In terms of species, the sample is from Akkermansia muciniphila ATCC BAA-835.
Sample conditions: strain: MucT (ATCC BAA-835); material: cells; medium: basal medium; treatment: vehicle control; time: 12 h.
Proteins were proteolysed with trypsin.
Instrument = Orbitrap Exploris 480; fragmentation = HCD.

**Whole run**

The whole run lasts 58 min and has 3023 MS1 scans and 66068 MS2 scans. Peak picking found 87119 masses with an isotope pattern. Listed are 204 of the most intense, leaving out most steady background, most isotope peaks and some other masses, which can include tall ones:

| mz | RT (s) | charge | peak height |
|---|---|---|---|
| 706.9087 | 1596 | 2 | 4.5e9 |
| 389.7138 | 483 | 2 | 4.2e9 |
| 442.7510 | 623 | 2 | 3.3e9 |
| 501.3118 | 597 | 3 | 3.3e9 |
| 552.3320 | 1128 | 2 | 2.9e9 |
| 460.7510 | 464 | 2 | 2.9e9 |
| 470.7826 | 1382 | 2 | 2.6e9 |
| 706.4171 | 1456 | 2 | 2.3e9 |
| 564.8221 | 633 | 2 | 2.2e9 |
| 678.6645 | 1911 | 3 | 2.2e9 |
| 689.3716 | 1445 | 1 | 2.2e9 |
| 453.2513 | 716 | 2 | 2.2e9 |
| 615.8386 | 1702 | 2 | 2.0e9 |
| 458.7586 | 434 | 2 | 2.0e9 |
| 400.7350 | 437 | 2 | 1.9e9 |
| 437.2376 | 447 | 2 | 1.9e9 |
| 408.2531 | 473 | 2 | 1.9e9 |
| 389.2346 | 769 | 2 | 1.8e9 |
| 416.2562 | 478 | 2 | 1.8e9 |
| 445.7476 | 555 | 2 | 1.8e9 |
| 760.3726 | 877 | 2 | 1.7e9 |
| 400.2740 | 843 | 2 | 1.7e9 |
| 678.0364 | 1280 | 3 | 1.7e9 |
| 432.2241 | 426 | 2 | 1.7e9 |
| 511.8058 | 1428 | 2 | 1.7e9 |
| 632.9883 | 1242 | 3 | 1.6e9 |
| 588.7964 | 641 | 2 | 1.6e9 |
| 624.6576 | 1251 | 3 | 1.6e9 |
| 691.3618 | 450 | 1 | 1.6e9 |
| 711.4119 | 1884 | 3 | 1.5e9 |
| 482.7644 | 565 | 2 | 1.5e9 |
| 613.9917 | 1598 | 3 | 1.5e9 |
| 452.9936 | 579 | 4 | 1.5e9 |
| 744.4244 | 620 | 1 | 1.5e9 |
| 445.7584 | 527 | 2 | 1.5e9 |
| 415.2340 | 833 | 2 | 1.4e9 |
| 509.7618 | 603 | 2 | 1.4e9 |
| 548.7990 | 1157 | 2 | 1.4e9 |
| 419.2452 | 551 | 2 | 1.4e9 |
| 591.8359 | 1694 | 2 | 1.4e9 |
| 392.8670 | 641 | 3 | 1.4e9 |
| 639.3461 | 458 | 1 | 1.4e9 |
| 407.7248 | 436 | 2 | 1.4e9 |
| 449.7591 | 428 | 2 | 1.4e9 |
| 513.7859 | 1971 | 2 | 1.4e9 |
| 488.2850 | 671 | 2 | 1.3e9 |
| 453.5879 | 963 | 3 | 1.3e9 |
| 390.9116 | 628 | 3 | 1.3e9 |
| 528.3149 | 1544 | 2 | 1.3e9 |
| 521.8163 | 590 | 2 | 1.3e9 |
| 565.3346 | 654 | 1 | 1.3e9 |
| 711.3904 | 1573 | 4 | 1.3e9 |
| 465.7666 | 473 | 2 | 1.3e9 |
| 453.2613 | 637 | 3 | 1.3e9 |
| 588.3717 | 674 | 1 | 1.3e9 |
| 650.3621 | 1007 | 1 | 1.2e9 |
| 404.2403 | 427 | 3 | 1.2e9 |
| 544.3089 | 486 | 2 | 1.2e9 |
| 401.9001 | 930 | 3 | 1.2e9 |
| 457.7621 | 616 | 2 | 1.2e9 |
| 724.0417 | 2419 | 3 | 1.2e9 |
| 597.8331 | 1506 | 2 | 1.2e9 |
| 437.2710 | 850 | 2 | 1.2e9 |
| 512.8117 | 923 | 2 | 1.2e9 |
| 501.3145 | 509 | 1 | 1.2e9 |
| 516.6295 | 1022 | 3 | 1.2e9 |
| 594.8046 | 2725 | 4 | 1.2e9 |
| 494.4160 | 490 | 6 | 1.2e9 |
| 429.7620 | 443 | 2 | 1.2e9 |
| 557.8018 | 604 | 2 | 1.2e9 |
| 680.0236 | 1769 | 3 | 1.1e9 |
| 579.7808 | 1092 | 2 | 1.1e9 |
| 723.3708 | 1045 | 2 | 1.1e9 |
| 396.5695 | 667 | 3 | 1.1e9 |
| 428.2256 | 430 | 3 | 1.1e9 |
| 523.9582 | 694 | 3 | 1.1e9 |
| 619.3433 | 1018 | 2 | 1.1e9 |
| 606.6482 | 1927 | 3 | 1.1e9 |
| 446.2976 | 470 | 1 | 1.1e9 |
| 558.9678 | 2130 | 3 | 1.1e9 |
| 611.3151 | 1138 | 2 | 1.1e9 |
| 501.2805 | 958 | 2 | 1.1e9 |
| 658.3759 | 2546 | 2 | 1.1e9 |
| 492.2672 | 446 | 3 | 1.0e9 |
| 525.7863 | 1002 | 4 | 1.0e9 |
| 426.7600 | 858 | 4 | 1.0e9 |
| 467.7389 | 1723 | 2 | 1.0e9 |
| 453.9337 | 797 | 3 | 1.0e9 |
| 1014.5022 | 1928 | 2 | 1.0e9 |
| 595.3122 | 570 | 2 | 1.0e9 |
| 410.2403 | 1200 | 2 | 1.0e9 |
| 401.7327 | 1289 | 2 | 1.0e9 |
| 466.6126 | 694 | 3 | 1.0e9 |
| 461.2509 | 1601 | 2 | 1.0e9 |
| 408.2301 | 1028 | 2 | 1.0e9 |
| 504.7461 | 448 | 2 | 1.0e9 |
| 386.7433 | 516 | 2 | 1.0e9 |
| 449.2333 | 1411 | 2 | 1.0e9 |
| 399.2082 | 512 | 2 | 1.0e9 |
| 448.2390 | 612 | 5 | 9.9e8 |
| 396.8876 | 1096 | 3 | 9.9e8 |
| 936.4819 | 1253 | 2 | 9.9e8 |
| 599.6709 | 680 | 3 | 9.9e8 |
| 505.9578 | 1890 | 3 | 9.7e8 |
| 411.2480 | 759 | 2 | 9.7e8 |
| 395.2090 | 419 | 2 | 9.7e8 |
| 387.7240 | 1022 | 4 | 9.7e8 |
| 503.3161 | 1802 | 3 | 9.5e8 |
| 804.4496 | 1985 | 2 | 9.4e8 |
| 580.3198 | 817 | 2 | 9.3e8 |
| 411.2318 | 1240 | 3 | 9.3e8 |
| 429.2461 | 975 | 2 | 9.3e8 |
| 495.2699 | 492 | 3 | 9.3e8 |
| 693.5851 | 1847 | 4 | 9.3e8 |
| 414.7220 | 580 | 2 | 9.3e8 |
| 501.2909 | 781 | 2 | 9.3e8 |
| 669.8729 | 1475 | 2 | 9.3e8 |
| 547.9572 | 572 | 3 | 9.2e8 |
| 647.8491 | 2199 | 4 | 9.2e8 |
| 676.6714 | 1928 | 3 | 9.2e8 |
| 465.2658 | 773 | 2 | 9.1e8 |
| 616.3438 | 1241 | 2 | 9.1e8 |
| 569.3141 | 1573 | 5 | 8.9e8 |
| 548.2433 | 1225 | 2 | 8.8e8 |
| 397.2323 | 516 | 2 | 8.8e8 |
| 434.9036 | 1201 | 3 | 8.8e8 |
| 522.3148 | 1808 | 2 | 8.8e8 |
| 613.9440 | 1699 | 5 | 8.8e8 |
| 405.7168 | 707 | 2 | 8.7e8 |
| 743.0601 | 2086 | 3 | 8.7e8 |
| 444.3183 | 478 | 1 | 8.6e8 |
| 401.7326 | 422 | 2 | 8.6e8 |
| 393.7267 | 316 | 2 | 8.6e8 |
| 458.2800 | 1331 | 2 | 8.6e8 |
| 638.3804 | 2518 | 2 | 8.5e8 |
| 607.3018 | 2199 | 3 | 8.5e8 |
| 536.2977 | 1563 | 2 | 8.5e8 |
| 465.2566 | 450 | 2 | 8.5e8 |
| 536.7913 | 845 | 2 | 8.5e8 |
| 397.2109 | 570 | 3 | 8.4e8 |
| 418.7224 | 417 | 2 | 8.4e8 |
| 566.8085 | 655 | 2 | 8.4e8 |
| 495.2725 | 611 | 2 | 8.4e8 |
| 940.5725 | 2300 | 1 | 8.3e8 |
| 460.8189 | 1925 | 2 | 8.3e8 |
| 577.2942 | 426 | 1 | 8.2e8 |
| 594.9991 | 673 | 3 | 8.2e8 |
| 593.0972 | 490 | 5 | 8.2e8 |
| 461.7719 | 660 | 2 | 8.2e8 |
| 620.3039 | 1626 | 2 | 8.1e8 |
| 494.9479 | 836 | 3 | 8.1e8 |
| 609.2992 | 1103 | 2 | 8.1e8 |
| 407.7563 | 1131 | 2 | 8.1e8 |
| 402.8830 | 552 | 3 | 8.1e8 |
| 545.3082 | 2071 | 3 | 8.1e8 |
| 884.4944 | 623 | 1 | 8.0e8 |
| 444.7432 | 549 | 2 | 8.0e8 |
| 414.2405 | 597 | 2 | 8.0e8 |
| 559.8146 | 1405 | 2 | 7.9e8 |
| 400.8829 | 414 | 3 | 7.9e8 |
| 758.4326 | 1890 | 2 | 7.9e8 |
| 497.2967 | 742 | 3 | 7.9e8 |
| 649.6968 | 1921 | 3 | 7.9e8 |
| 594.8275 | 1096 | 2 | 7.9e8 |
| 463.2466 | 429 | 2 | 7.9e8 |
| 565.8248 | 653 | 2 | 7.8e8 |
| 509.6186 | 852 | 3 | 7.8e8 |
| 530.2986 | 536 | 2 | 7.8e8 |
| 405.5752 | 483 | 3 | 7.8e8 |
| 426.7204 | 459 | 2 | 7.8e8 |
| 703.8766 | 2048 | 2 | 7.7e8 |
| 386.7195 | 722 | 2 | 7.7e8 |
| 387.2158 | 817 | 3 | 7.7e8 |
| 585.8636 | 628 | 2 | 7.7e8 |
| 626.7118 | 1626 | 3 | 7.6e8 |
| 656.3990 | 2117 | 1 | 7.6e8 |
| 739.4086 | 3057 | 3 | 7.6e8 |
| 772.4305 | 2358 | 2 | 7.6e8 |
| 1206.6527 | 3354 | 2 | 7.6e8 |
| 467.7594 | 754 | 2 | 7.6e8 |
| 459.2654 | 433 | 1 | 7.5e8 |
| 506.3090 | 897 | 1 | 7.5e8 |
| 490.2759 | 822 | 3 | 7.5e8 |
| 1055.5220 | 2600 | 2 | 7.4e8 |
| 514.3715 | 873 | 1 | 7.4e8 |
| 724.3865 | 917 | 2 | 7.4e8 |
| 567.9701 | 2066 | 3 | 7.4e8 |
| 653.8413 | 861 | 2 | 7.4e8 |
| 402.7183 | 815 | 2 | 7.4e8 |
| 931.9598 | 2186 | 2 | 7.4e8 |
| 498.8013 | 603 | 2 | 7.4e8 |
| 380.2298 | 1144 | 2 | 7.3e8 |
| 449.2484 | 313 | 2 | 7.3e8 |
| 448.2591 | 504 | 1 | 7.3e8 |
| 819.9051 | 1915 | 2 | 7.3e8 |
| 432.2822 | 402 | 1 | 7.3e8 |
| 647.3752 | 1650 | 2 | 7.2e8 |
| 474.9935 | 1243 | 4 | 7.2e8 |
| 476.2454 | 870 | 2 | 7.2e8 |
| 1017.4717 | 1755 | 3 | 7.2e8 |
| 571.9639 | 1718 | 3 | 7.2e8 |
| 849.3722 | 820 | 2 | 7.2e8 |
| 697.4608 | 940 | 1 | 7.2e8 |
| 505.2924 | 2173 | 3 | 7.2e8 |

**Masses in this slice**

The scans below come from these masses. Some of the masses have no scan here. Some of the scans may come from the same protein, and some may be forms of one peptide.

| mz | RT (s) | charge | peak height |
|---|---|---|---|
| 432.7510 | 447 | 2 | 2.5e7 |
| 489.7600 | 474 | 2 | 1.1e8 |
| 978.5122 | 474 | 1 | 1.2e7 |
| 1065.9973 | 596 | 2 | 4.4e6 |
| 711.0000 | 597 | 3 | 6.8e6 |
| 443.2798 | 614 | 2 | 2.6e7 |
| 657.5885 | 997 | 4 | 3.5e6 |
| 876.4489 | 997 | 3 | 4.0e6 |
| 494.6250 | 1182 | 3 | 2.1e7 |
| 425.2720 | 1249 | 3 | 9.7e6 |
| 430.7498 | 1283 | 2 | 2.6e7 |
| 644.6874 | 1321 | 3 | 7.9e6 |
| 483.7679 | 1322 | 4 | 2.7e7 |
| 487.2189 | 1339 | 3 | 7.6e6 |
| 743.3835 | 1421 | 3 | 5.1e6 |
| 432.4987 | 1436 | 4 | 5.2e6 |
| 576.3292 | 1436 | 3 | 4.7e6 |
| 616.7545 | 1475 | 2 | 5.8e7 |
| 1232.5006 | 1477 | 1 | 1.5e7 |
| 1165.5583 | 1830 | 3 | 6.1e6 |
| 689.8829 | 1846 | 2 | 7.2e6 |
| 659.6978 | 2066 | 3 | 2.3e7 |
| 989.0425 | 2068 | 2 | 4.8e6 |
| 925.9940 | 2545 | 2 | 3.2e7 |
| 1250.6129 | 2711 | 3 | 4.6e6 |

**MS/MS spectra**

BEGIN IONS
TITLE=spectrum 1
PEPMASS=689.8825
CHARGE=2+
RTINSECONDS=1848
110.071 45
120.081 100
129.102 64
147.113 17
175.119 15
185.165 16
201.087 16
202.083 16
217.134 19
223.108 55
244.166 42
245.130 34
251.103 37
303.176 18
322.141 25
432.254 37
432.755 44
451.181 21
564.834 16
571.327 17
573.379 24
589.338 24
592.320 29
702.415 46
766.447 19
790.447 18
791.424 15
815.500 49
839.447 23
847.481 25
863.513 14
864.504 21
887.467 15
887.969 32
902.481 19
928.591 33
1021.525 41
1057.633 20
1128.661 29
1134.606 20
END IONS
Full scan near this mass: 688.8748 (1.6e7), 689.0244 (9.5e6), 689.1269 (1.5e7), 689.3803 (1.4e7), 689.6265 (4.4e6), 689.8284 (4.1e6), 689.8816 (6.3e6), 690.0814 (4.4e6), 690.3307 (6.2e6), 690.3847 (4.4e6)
Peptide call: SYAELIEGKLAGK
Estimated probability: 99%
From: TPR repeat-containing protein (Amuc_0466, B2UNJ2)
Peak assignments:
  129.10 y1-H2O
  223.11 a2
  815.50 y8
  702.42 y7
  251.10 b2
  928.59 y9
  1128.66 y11
  322.14 b3
  573.38 y6
  451.18 b4
  1057.63 y10
  147.11 y1
  564.83 y11++

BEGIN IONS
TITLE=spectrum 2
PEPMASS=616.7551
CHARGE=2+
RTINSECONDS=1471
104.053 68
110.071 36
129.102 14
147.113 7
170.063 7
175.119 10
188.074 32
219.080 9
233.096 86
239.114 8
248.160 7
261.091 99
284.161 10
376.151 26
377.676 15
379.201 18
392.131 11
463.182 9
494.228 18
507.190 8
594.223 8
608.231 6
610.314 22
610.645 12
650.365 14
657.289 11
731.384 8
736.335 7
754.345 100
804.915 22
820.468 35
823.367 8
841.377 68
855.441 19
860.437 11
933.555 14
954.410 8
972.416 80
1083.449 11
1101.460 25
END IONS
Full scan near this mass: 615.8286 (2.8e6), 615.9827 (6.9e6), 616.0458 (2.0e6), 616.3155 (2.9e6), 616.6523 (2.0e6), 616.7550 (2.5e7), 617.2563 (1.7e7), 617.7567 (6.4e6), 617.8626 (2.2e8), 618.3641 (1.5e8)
Peptide call: MEMSPYDMTK
Estimated probability: 99%
From: Translation initiation factor IF-1 (infA, B2URH3)
Peak assignments:
  754.35 y6
  261.09 b2
  233.10 a2
  972.42 y8
  841.38 y7
  104.05 imm M
  376.15 PYD internal
  1101.46 y9
  379.20 y3
  494.23 y4
  377.68 y6++
  129.10 y1-H2O
  1083.45 y9-H2O
  657.29 y5
  392.13 b3
  463.18 SPYD internal
  219.08 MS internal
  507.19 PYDM internal
  823.37 y7-H2O
  954.41 y8-H2O
  248.16 y2
  736.34 y6-H2O
  147.11 y1

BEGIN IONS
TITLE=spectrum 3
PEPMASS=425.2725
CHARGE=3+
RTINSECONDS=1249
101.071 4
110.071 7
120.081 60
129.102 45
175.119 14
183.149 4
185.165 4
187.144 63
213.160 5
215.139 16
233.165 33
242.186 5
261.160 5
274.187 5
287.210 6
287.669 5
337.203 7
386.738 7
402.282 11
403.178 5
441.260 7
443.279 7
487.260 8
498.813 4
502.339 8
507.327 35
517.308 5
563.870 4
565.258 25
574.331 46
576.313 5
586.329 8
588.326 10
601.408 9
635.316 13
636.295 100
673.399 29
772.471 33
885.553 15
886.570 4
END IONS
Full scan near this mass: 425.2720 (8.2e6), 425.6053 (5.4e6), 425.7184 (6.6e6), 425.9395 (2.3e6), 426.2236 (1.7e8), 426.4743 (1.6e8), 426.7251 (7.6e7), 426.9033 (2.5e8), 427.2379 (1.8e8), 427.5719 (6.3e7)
Peptide call: FIKIVVGDKVR
Estimated probability: 99%
From: Translation initiation factor IF-1 (infA, B2URH3)
Peak assignments:
  120.08 imm F
  574.33 y5
  507.33 y9++
  772.47 y7
  233.17 a2
  673.40 y6
  885.55 y8
  175.12 y1
  402.28 y3
  601.41 b5
  502.34 b4
  443.28 y8++
  386.74 y7++
  337.20 y6++
  517.31 y4
  287.67 y5++
  242.19 IK internal
  261.16 b2
  274.19 y2
  213.16 IV internal
  563.87 y10++
  498.81 y9-NH3++
  185.17 IV-CO internal

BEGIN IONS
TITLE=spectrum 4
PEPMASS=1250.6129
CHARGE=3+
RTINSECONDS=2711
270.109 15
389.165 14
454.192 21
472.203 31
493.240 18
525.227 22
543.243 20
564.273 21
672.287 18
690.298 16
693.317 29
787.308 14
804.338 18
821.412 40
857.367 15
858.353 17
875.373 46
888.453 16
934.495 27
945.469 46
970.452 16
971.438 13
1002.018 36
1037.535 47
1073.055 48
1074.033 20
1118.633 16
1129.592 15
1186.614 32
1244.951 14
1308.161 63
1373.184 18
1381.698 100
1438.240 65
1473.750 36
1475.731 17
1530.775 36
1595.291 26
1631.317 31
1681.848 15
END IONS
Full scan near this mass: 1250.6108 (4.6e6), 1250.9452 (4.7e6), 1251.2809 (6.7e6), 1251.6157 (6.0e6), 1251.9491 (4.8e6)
Peptide call: ASETTAENALFNENLAALNANDASGAAALIKEASGSSR
Estimated probability: 99%
From: TPR repeat-containing protein (Amuc_0466, B2UNJ2)
Peak assignments:
  1381.70 y28++
  1438.24 y29++
  1308.16 y27++
  1073.06 y23++
  1037.54 y22++
  875.37 b9
  945.47 y20++
  821.41 y8
  1002.02 y21++
  1530.78 y31++
  1473.75 y30++
  1186.61 y25++
  472.20 b5-H2O
  693.32 y7
  934.50 y9
  1595.29 y32++
  564.27 y6
  543.24 b6-H2O
  1373.18 y28-NH3++
  493.24 y5
  804.34 b8
  672.29 b7-H2O
  858.35 b9-NH3
  1118.63 y11
  888.45 y19++
  970.45 b10-H2O
  690.30 b7
  1129.59 y24++
  270.11 b3-H2O
  857.37 b9-H2O
  389.17 b4
  787.31 b8-NH3
  1244.95 precursor-NH3+++
  971.44 b10-NH3

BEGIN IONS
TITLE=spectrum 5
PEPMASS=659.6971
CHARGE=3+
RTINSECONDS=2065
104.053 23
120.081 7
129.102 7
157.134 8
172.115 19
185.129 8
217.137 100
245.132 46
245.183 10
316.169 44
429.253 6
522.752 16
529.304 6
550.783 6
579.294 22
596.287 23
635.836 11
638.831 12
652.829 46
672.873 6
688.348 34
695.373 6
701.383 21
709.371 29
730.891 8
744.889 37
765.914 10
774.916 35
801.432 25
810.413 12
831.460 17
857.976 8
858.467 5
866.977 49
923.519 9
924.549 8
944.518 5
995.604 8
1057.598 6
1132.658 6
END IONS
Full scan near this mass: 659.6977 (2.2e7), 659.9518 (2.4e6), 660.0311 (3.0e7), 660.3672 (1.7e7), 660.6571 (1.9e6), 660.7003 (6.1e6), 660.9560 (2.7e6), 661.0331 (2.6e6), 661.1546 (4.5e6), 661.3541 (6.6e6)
Peptide call: MLALFGPDHATRTHAIIL
Estimated probability: 99%
From: Laccase domain-containing protein (Amuc_1498, B2UL47)
Peak assignments:
  217.14 a2
  866.98 y16++
  245.13 b2
  316.17 b3
  774.92 y14++
  104.05 imm M
  701.38 y13++
  831.46 y15++
  810.41 b15++
  765.91 y14-H2O++
  245.18 y2
  923.52 y17++
  157.13 LA-CO internal
  185.13 LA internal
  857.98 y16-H2O++
  995.60 y9
  120.08 imm F
  1132.66 y10
  429.25 b4
  672.87 y12++
  858.47 y16-NH3++

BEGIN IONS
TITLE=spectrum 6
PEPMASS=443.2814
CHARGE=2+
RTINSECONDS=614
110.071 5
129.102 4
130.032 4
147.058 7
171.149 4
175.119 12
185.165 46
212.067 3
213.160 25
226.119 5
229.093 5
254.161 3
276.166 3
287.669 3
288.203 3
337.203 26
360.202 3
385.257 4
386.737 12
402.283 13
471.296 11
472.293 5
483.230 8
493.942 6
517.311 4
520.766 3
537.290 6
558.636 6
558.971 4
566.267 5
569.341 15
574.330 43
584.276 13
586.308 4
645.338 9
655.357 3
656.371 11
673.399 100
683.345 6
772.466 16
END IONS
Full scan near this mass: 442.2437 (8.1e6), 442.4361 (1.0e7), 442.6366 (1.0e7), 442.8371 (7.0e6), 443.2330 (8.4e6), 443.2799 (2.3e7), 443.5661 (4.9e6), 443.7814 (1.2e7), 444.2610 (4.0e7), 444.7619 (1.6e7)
Relative to scan 3, this peptide measures about 388.25 Da lighter. Shared peaks include scan 3's y3, y4, y5, y5++, y6, y6++, y7 and y7++. Moved by the same mass: scan 3's b5 to 213.16 (b2 here).
Peptide call: IVVGDKVR
Estimated probability: 99%
From: Translation initiation factor IF-1 (infA, B2URH3)
Peak assignments:
  673.40 y6
  185.17 a2
  574.33 y5
  337.20 y6++
  213.16 b2
  772.47 y7
  402.28 y3
  386.74 y7++
  175.12 y1
  656.37 y6-NH3
  517.31 y4
  385.26 y3-NH3
  287.67 y5++

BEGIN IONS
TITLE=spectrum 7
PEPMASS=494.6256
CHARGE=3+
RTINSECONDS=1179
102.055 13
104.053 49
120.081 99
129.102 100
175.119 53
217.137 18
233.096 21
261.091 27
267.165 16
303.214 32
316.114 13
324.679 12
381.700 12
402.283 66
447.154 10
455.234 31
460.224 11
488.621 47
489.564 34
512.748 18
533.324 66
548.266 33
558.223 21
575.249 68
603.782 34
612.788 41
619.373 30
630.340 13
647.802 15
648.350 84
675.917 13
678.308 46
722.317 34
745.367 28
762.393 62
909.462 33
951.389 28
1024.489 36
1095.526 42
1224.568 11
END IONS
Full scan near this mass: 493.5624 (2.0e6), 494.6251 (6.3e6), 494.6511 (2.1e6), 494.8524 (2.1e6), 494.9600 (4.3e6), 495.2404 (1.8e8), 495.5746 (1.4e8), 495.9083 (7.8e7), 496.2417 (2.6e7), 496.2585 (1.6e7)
Peptide call: MLVEQLKSKIHR
Estimated probability: 75%
Not ruled out: anything else 25%
From: Aspartate 1-decarboxylase (panD, B2UQ48), if the peptide is right
Peak assignments:
  175.12 y1
  104.05 imm M
  488.62 precursor-H2O+++
  455.23 b4-H2O
  619.37 y10++
  217.14 a2
  675.92 y11++
  102.06 imm E
Probable co-eluting peptide: KMEADFNDMVKR, 3+, precursor 495.24. Ions: y2 303.21, y3 402.28, b4 460.22, y4 533.32, b5 575.25, y5 648.35, b6 722.32, y6 762.39, y7 909.46, b8 951.39, y8 1024.49, y9 1095.53, y10 1224.57

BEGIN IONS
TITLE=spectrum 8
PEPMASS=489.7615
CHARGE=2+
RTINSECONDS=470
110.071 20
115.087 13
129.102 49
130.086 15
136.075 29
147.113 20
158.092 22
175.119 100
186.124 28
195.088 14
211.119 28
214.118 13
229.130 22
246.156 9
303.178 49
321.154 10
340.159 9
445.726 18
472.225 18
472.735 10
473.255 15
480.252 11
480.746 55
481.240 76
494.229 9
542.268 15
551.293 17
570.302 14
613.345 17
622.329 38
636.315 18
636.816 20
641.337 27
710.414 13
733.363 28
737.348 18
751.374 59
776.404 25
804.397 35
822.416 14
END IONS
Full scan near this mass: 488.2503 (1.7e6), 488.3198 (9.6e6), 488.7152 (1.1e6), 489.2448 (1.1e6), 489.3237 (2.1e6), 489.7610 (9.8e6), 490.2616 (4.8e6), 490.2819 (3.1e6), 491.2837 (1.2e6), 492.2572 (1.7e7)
Peptide call: AREAAAYAR
Estimated probability: 85%
Not ruled out: AREANVYR 15%
More than one peptide fits the precursor and some of the fragments.
From: TPR repeat-containing protein (Amuc_0466, B2UNJ2)
Peak assignments (top candidate):
  175.12 y1
  751.37 y7
  622.33 y6
  804.40 b8
  136.08 imm Y
  733.36 b7
  211.12 b2-NH3
  776.40 a8
  229.13 y2-NH3
  158.09 y1-NH3
  445.73 y8-NH3++
  551.29 y5
  570.30 b6
  214.12 AAA internal
  480.25 y4
  246.16 y2
  340.16 b3-NH3

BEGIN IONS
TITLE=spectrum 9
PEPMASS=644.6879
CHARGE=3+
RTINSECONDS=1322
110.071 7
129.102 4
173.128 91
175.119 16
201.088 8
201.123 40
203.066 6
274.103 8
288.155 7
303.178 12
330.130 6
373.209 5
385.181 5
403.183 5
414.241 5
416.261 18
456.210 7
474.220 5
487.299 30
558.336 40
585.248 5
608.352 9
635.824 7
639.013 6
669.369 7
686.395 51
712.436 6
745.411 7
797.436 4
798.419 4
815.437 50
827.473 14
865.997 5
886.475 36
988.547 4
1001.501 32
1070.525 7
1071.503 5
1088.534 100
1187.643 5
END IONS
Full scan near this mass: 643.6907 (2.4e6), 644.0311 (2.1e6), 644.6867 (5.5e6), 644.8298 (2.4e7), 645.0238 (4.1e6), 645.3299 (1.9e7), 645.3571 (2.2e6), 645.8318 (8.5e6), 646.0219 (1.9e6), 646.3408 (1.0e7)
Peptide call: LRESILFEQAHYAAKR
Estimated probability: 90%
From: TPR repeat-containing protein (Amuc_0466, B2UNJ2)
Peak assignments:
  175.12 y1
  608.35 y5
  745.41 y6
  110.07 imm H
  712.44 b6
  639.01 precursor-NH3+++
  373.21 y6++
  1187.64 b10
  988.55 b8
Probable co-eluting peptide: SLSDAEQAALQR, 2+, precursor 644.83. Ions: b2 201.12, b3 288.16, y2 303.18, b4 403.18, y3 416.26, b5 474.22, y4 487.30, y5 558.34, y6 686.40, y7 815.44, y8 886.48, y9 1001.50, y10 1088.53

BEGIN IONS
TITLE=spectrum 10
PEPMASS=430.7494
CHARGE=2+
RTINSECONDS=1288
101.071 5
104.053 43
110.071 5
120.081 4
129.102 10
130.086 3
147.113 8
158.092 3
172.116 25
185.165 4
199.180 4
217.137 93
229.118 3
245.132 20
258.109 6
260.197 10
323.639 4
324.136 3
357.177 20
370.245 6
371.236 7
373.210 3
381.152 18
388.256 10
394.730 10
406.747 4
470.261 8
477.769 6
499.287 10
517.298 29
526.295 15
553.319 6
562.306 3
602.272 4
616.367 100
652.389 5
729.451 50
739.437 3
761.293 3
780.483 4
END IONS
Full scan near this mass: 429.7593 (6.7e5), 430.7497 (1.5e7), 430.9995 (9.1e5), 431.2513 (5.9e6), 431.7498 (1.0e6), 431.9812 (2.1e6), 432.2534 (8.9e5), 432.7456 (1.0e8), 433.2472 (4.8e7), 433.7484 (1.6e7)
Peptide call: MLVEQLK
Estimated probability: 99%
From: Aspartate 1-decarboxylase (panD, B2UQ48)
Peak assignments:
  616.37 y5
  217.14 a2
  729.45 y6
  104.05 imm M
  517.30 y4
  357.18 VEQ internal
  245.13 b2
  388.26 y3
  260.20 y2
  129.10 y1-H2O
  499.29 y4-H2O
  147.11 y1
  470.26 LVEQ internal
  370.25 y3-H2O
  258.11 EQ internal
  101.07 imm Q
  130.09 y1-NH3
  229.12 VE internal

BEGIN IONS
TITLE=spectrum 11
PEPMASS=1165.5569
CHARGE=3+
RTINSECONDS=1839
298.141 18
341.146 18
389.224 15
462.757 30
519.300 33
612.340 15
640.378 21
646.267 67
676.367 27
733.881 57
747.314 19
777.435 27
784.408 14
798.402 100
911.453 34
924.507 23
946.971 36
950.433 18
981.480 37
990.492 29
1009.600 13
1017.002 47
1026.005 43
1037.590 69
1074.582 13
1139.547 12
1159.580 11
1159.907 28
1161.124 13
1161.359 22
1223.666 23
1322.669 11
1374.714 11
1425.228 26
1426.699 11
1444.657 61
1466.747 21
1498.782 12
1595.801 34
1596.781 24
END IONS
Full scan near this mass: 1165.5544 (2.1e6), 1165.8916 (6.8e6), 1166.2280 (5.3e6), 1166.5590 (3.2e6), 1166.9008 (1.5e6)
Peptide call: RIQLEHFIWQDEPEASAPENGKTATPDQTAD
Estimated probability: 90%
From: TPR repeat-containing protein (Amuc_0466, B2UNJ2)
Peak assignments:
  798.40 b12++
  1037.59 b8
  646.27 y6
  1444.66 y14
  733.88 b11++
  1017.00 b17-H2O++
  1026.01 b17++
  981.48 b16-H2O++
  946.97 b15++
  1595.80 b12
  911.45 b14++
  519.30 b8++
  462.76 b7++
  990.49 b16++
  777.44 b6
  676.37 b10++
  1223.67 b9
  924.51 b7
  640.38 b5
  1466.75 b11
  747.31 y7
  950.43 y19++
  298.14 PEA internal
  341.15 PEN internal
  612.34 b9++
  389.22 b6++
  1009.60 a8

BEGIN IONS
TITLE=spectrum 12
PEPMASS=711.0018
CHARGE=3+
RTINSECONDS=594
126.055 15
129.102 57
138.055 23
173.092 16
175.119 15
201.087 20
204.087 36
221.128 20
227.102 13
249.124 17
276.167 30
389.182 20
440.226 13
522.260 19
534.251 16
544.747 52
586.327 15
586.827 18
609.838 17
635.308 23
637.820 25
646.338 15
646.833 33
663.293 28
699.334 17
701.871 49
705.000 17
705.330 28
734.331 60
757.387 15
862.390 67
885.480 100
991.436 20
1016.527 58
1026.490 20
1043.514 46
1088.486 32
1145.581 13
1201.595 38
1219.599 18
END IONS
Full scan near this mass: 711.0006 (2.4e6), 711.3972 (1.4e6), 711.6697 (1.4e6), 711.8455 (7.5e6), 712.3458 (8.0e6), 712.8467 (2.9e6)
Peptide call: AEIDREKSNPEQAEEETR
Estimated probability: 99%
From: TPR repeat-containing protein (Amuc_0466, B2UNJ2)
Peak assignments:
  862.39 y7
  734.33 y6
  544.75 y9++
  1043.51 b9
  1088.49 y9
  276.17 y2
  705.33 precursor-NH3+++
  663.29 y5
  635.31 b11++
  991.44 y8
  201.09 b2
  1026.49 b9-NH3
  522.26 b9++
  699.33 b12++
  705.00 precursor-H2O+++
  173.09 a2
  534.25 y4
  175.12 y1
  227.10 PE internal

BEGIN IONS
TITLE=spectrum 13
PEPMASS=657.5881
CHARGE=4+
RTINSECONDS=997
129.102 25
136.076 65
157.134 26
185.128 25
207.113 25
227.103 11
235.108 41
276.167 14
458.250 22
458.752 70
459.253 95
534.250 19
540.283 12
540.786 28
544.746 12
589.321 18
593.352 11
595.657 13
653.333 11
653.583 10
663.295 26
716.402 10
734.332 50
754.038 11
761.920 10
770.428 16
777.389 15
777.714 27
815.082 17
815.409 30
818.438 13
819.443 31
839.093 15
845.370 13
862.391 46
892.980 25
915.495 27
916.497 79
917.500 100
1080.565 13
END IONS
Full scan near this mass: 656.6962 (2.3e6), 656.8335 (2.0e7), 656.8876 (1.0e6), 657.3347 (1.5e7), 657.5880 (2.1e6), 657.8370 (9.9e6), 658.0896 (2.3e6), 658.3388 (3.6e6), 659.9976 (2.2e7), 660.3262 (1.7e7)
Compared with scan 12, this peptide measures about 496.34 Da heavier. The peaks in common include scan 12's y2, y4, y5, y6, y7 and y9++. Moved by the same mass, divided by the ion's charge: scan 12's b9++ to 770.43 (b14++ here).
Peptide call: LALAKAEIDREKSNPEQAEEETR
Estimated probability: 90%
From: TPR repeat-containing protein (Amuc_0466, B2UNJ2)
Peak assignments:
  734.33 y6
  862.39 y7
  663.30 y5
  157.13 a2
  185.13 b2
  534.25 y4
  589.32 b16+++
  815.08 y21+++
  770.43 b14++
  276.17 y2
  845.37 y7-NH3
  544.75 y9++
  653.33 precursor-NH3++++
  653.58 precursor-NH3++++ 13C
  761.92 b14-NH3++

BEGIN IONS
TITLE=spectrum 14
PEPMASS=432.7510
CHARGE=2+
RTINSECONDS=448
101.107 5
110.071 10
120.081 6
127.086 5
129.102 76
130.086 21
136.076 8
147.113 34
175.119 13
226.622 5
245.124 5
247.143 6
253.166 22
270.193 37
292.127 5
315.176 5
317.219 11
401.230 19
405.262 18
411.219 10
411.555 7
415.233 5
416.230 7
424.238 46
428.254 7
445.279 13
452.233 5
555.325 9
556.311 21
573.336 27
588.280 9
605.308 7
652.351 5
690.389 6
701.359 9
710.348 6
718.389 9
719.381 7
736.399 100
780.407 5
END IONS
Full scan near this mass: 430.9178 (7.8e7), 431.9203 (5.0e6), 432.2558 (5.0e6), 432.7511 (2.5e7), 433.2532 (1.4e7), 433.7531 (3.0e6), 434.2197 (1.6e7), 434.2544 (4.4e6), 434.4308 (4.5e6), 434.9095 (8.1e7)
Peptide call: KYQQGLK
Estimated probability: 99%
From: TPR repeat-containing protein (Amuc_0466, B2UNJ2)
Peak assignments:
  736.40 y6
  129.10 y1-H2O
  424.24 precursor-NH3++
  147.11 y1
  573.34 y5
  130.09 y1-NH3
  556.31 y5-NH3
  445.28 y4
  317.22 y3
  588.28 b5-NH3
  701.36 b6-NH3
  718.39 b6
  136.08 imm Y
  428.25 y4-NH3
  605.31 b5
  292.13 YQ internal
  101.11 a1

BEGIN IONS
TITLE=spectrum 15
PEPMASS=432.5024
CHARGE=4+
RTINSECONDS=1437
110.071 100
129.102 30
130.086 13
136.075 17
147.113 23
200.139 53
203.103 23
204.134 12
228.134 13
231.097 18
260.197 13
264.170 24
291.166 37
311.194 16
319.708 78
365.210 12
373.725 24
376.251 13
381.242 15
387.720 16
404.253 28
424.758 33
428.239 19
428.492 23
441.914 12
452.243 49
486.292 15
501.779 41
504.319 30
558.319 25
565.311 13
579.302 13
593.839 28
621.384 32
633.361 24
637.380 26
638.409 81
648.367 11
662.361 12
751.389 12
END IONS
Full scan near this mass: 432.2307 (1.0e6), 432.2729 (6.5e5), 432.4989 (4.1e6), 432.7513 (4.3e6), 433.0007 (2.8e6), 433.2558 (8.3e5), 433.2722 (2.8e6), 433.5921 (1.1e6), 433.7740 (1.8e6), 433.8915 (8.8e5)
Peptide call: VRLPNGHEVLAHISGK
Estimated probability: 90%
From: Translation initiation factor IF-1 (infA, B2URH3)
Peak assignments:
  110.07 imm H
  452.24 b8++
  501.78 b9++
  291.17 y3
  129.10 y1-H2O
  404.25 y4
  593.84 b11++
  637.38 b6
  558.32 b10++
  147.11 y1
  428.49 precursor-NH3++++ 13C
  428.24 precursor-NH3++++
  387.72 b7++
  565.31 y11-H2O++
  130.09 y1-NH3
  662.36 b12++
  204.13 y2
  441.91 b12+++

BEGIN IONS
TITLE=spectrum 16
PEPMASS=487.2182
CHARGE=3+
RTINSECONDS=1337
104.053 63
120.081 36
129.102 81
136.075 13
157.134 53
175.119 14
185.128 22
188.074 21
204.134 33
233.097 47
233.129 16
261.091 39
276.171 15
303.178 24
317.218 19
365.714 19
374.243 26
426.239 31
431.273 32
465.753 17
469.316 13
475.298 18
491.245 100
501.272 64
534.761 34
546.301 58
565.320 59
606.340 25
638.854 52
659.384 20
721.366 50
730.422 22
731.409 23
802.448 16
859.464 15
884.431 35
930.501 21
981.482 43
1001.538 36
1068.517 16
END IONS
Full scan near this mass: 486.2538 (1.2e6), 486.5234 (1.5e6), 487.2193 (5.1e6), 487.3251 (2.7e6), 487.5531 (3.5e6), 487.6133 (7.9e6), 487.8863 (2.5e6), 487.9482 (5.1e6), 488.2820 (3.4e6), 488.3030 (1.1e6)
Against scan 2, this peptide measures about 227.14 Da heavier. Recurring here: that scan's b2. Moved by the same mass: scan 2's y2 to 475.30 (y4 here), y3 to 606.34 (y5 here), y4 to 721.37 (y6 here), y5 to 884.43 (y7 here), y6 to 981.48 (y8 here).
Peptide call: MEMSPYDMTKAR
Estimated probability: 99%
From: Translation initiation factor IF-1 (infA, B2URH3)
Peak assignments:
  491.25 y8++
  104.05 imm M
  721.37 y6
  233.10 a2
  981.48 y8
  261.09 b2
  884.43 y7
  534.76 y9++
  606.34 y5
  475.30 y4
  1068.52 y9
  175.12 y1
  136.08 imm Y
Probable co-eluting peptide: ALFKAAEALDKAGR, 3+, precursor 487.61. Ions: b2 185.13, y3 303.18, y4 431.27, y5 546.30, y6 659.38, y7 730.42, b7 731.41, b8 802.45, y8 859.46, y9 930.50, y10 1001.54

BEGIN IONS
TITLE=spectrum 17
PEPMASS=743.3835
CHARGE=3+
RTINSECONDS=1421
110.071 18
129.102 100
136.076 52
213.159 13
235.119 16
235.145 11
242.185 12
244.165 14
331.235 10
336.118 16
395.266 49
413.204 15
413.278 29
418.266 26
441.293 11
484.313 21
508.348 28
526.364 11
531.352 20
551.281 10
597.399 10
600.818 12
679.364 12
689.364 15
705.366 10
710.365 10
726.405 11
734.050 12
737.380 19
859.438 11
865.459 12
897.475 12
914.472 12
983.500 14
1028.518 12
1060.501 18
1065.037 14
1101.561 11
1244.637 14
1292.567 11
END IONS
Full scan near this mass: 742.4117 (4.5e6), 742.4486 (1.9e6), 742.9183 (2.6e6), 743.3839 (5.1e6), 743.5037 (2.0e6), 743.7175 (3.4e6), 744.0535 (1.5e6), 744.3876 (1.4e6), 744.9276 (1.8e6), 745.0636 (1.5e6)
Peptide call: YVGDVQRLGVDADNQPVPSAK
Estimated probability: 60%
Not ruled out: anything else 40%
From: Uncharacterized protein (AMLFYP55_00143, A0A6N2R1J7), if the peptide is right
Peak assignments:
  129.10 y1-H2O
  136.08 imm Y
  737.38 precursor-H2O+++
  983.50 y19++
  914.47 b8-NH3
  897.48 y17++
  235.15 a2
  726.41 y7

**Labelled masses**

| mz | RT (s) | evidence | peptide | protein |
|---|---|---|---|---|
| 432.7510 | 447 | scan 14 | KYQQGLK | TPR repeat-containing protein (B2UNJ2) |
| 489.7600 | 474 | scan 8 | AREAAAYAR | TPR repeat-containing protein (B2UNJ2) |
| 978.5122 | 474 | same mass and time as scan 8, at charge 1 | AREAAAYAR | TPR repeat-containing protein (B2UNJ2) |
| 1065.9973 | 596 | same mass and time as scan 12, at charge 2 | AEIDREKSNPEQAEEETR | TPR repeat-containing protein (B2UNJ2) |
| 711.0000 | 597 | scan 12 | AEIDREKSNPEQAEEETR | TPR repeat-containing protein (B2UNJ2) |
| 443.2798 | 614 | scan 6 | IVVGDKVR | infA |
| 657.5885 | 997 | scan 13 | LALAKAEIDREKSNPEQAEEETR | TPR repeat-containing protein (B2UNJ2) |
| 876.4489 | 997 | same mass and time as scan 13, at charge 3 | LALAKAEIDREKSNPEQAEEETR | TPR repeat-containing protein (B2UNJ2) |
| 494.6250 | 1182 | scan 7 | MLVEQLKSKIHR (uncertain) | panD, if the peptide is right |
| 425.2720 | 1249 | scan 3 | FIKIVVGDKVR | infA |
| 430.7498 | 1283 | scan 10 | MLVEQLK | panD |
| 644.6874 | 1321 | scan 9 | LRESILFEQAHYAAKR | TPR repeat-containing protein (B2UNJ2) |
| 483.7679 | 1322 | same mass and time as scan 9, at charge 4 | LRESILFEQAHYAAKR | TPR repeat-containing protein (B2UNJ2) |
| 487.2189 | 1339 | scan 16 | MEMSPYDMTKAR | infA |
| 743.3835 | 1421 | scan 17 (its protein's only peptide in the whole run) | YVGDVQRLGVDADNQPVPSAK (uncertain) | Uncharacterized protein (A0A6N2R1J7), if the peptide is right (rests on one peptide) |
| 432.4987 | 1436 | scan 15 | VRLPNGHEVLAHISGK | infA |
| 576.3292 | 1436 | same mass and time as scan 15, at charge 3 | VRLPNGHEVLAHISGK | infA |
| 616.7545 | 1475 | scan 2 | MEMSPYDMTK | infA |
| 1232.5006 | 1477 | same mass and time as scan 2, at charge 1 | MEMSPYDMTK | infA |
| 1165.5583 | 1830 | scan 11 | RIQLEHFIWQDEPEASAPENGKTATPDQTAD | TPR repeat-containing protein (B2UNJ2) |
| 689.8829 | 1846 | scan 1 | SYAELIEGKLAGK | TPR repeat-containing protein (B2UNJ2) |
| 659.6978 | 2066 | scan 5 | MLALFGPDHATRTHAIIL | Laccase domain-containing protein (B2UL47) |
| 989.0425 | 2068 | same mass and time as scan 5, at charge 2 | MLALFGPDHATRTHAIIL | Laccase domain-containing protein (B2UL47) |
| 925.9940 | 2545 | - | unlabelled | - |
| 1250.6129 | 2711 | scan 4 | ASETTAENALFNENLAALNANDASGAAALIKEASGSSR | TPR repeat-containing protein (B2UNJ2) |

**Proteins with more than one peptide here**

- Scans 1, 4, 8, 9, 11, 12, 13 and 14: 8 peptides of TPR repeat-containing protein (Amuc_0466, B2UNJ2). These scans cover residues 53-59, 228-240, 270-292, 458-511 and 845-884 of its 884 residues.
- Scans 2, 3, 6, 15 and 16: 5 peptides of Translation initiation factor IF-1 (infA, B2URH3). These scans cover residues 16-31 and 36-58 of its 64 residues.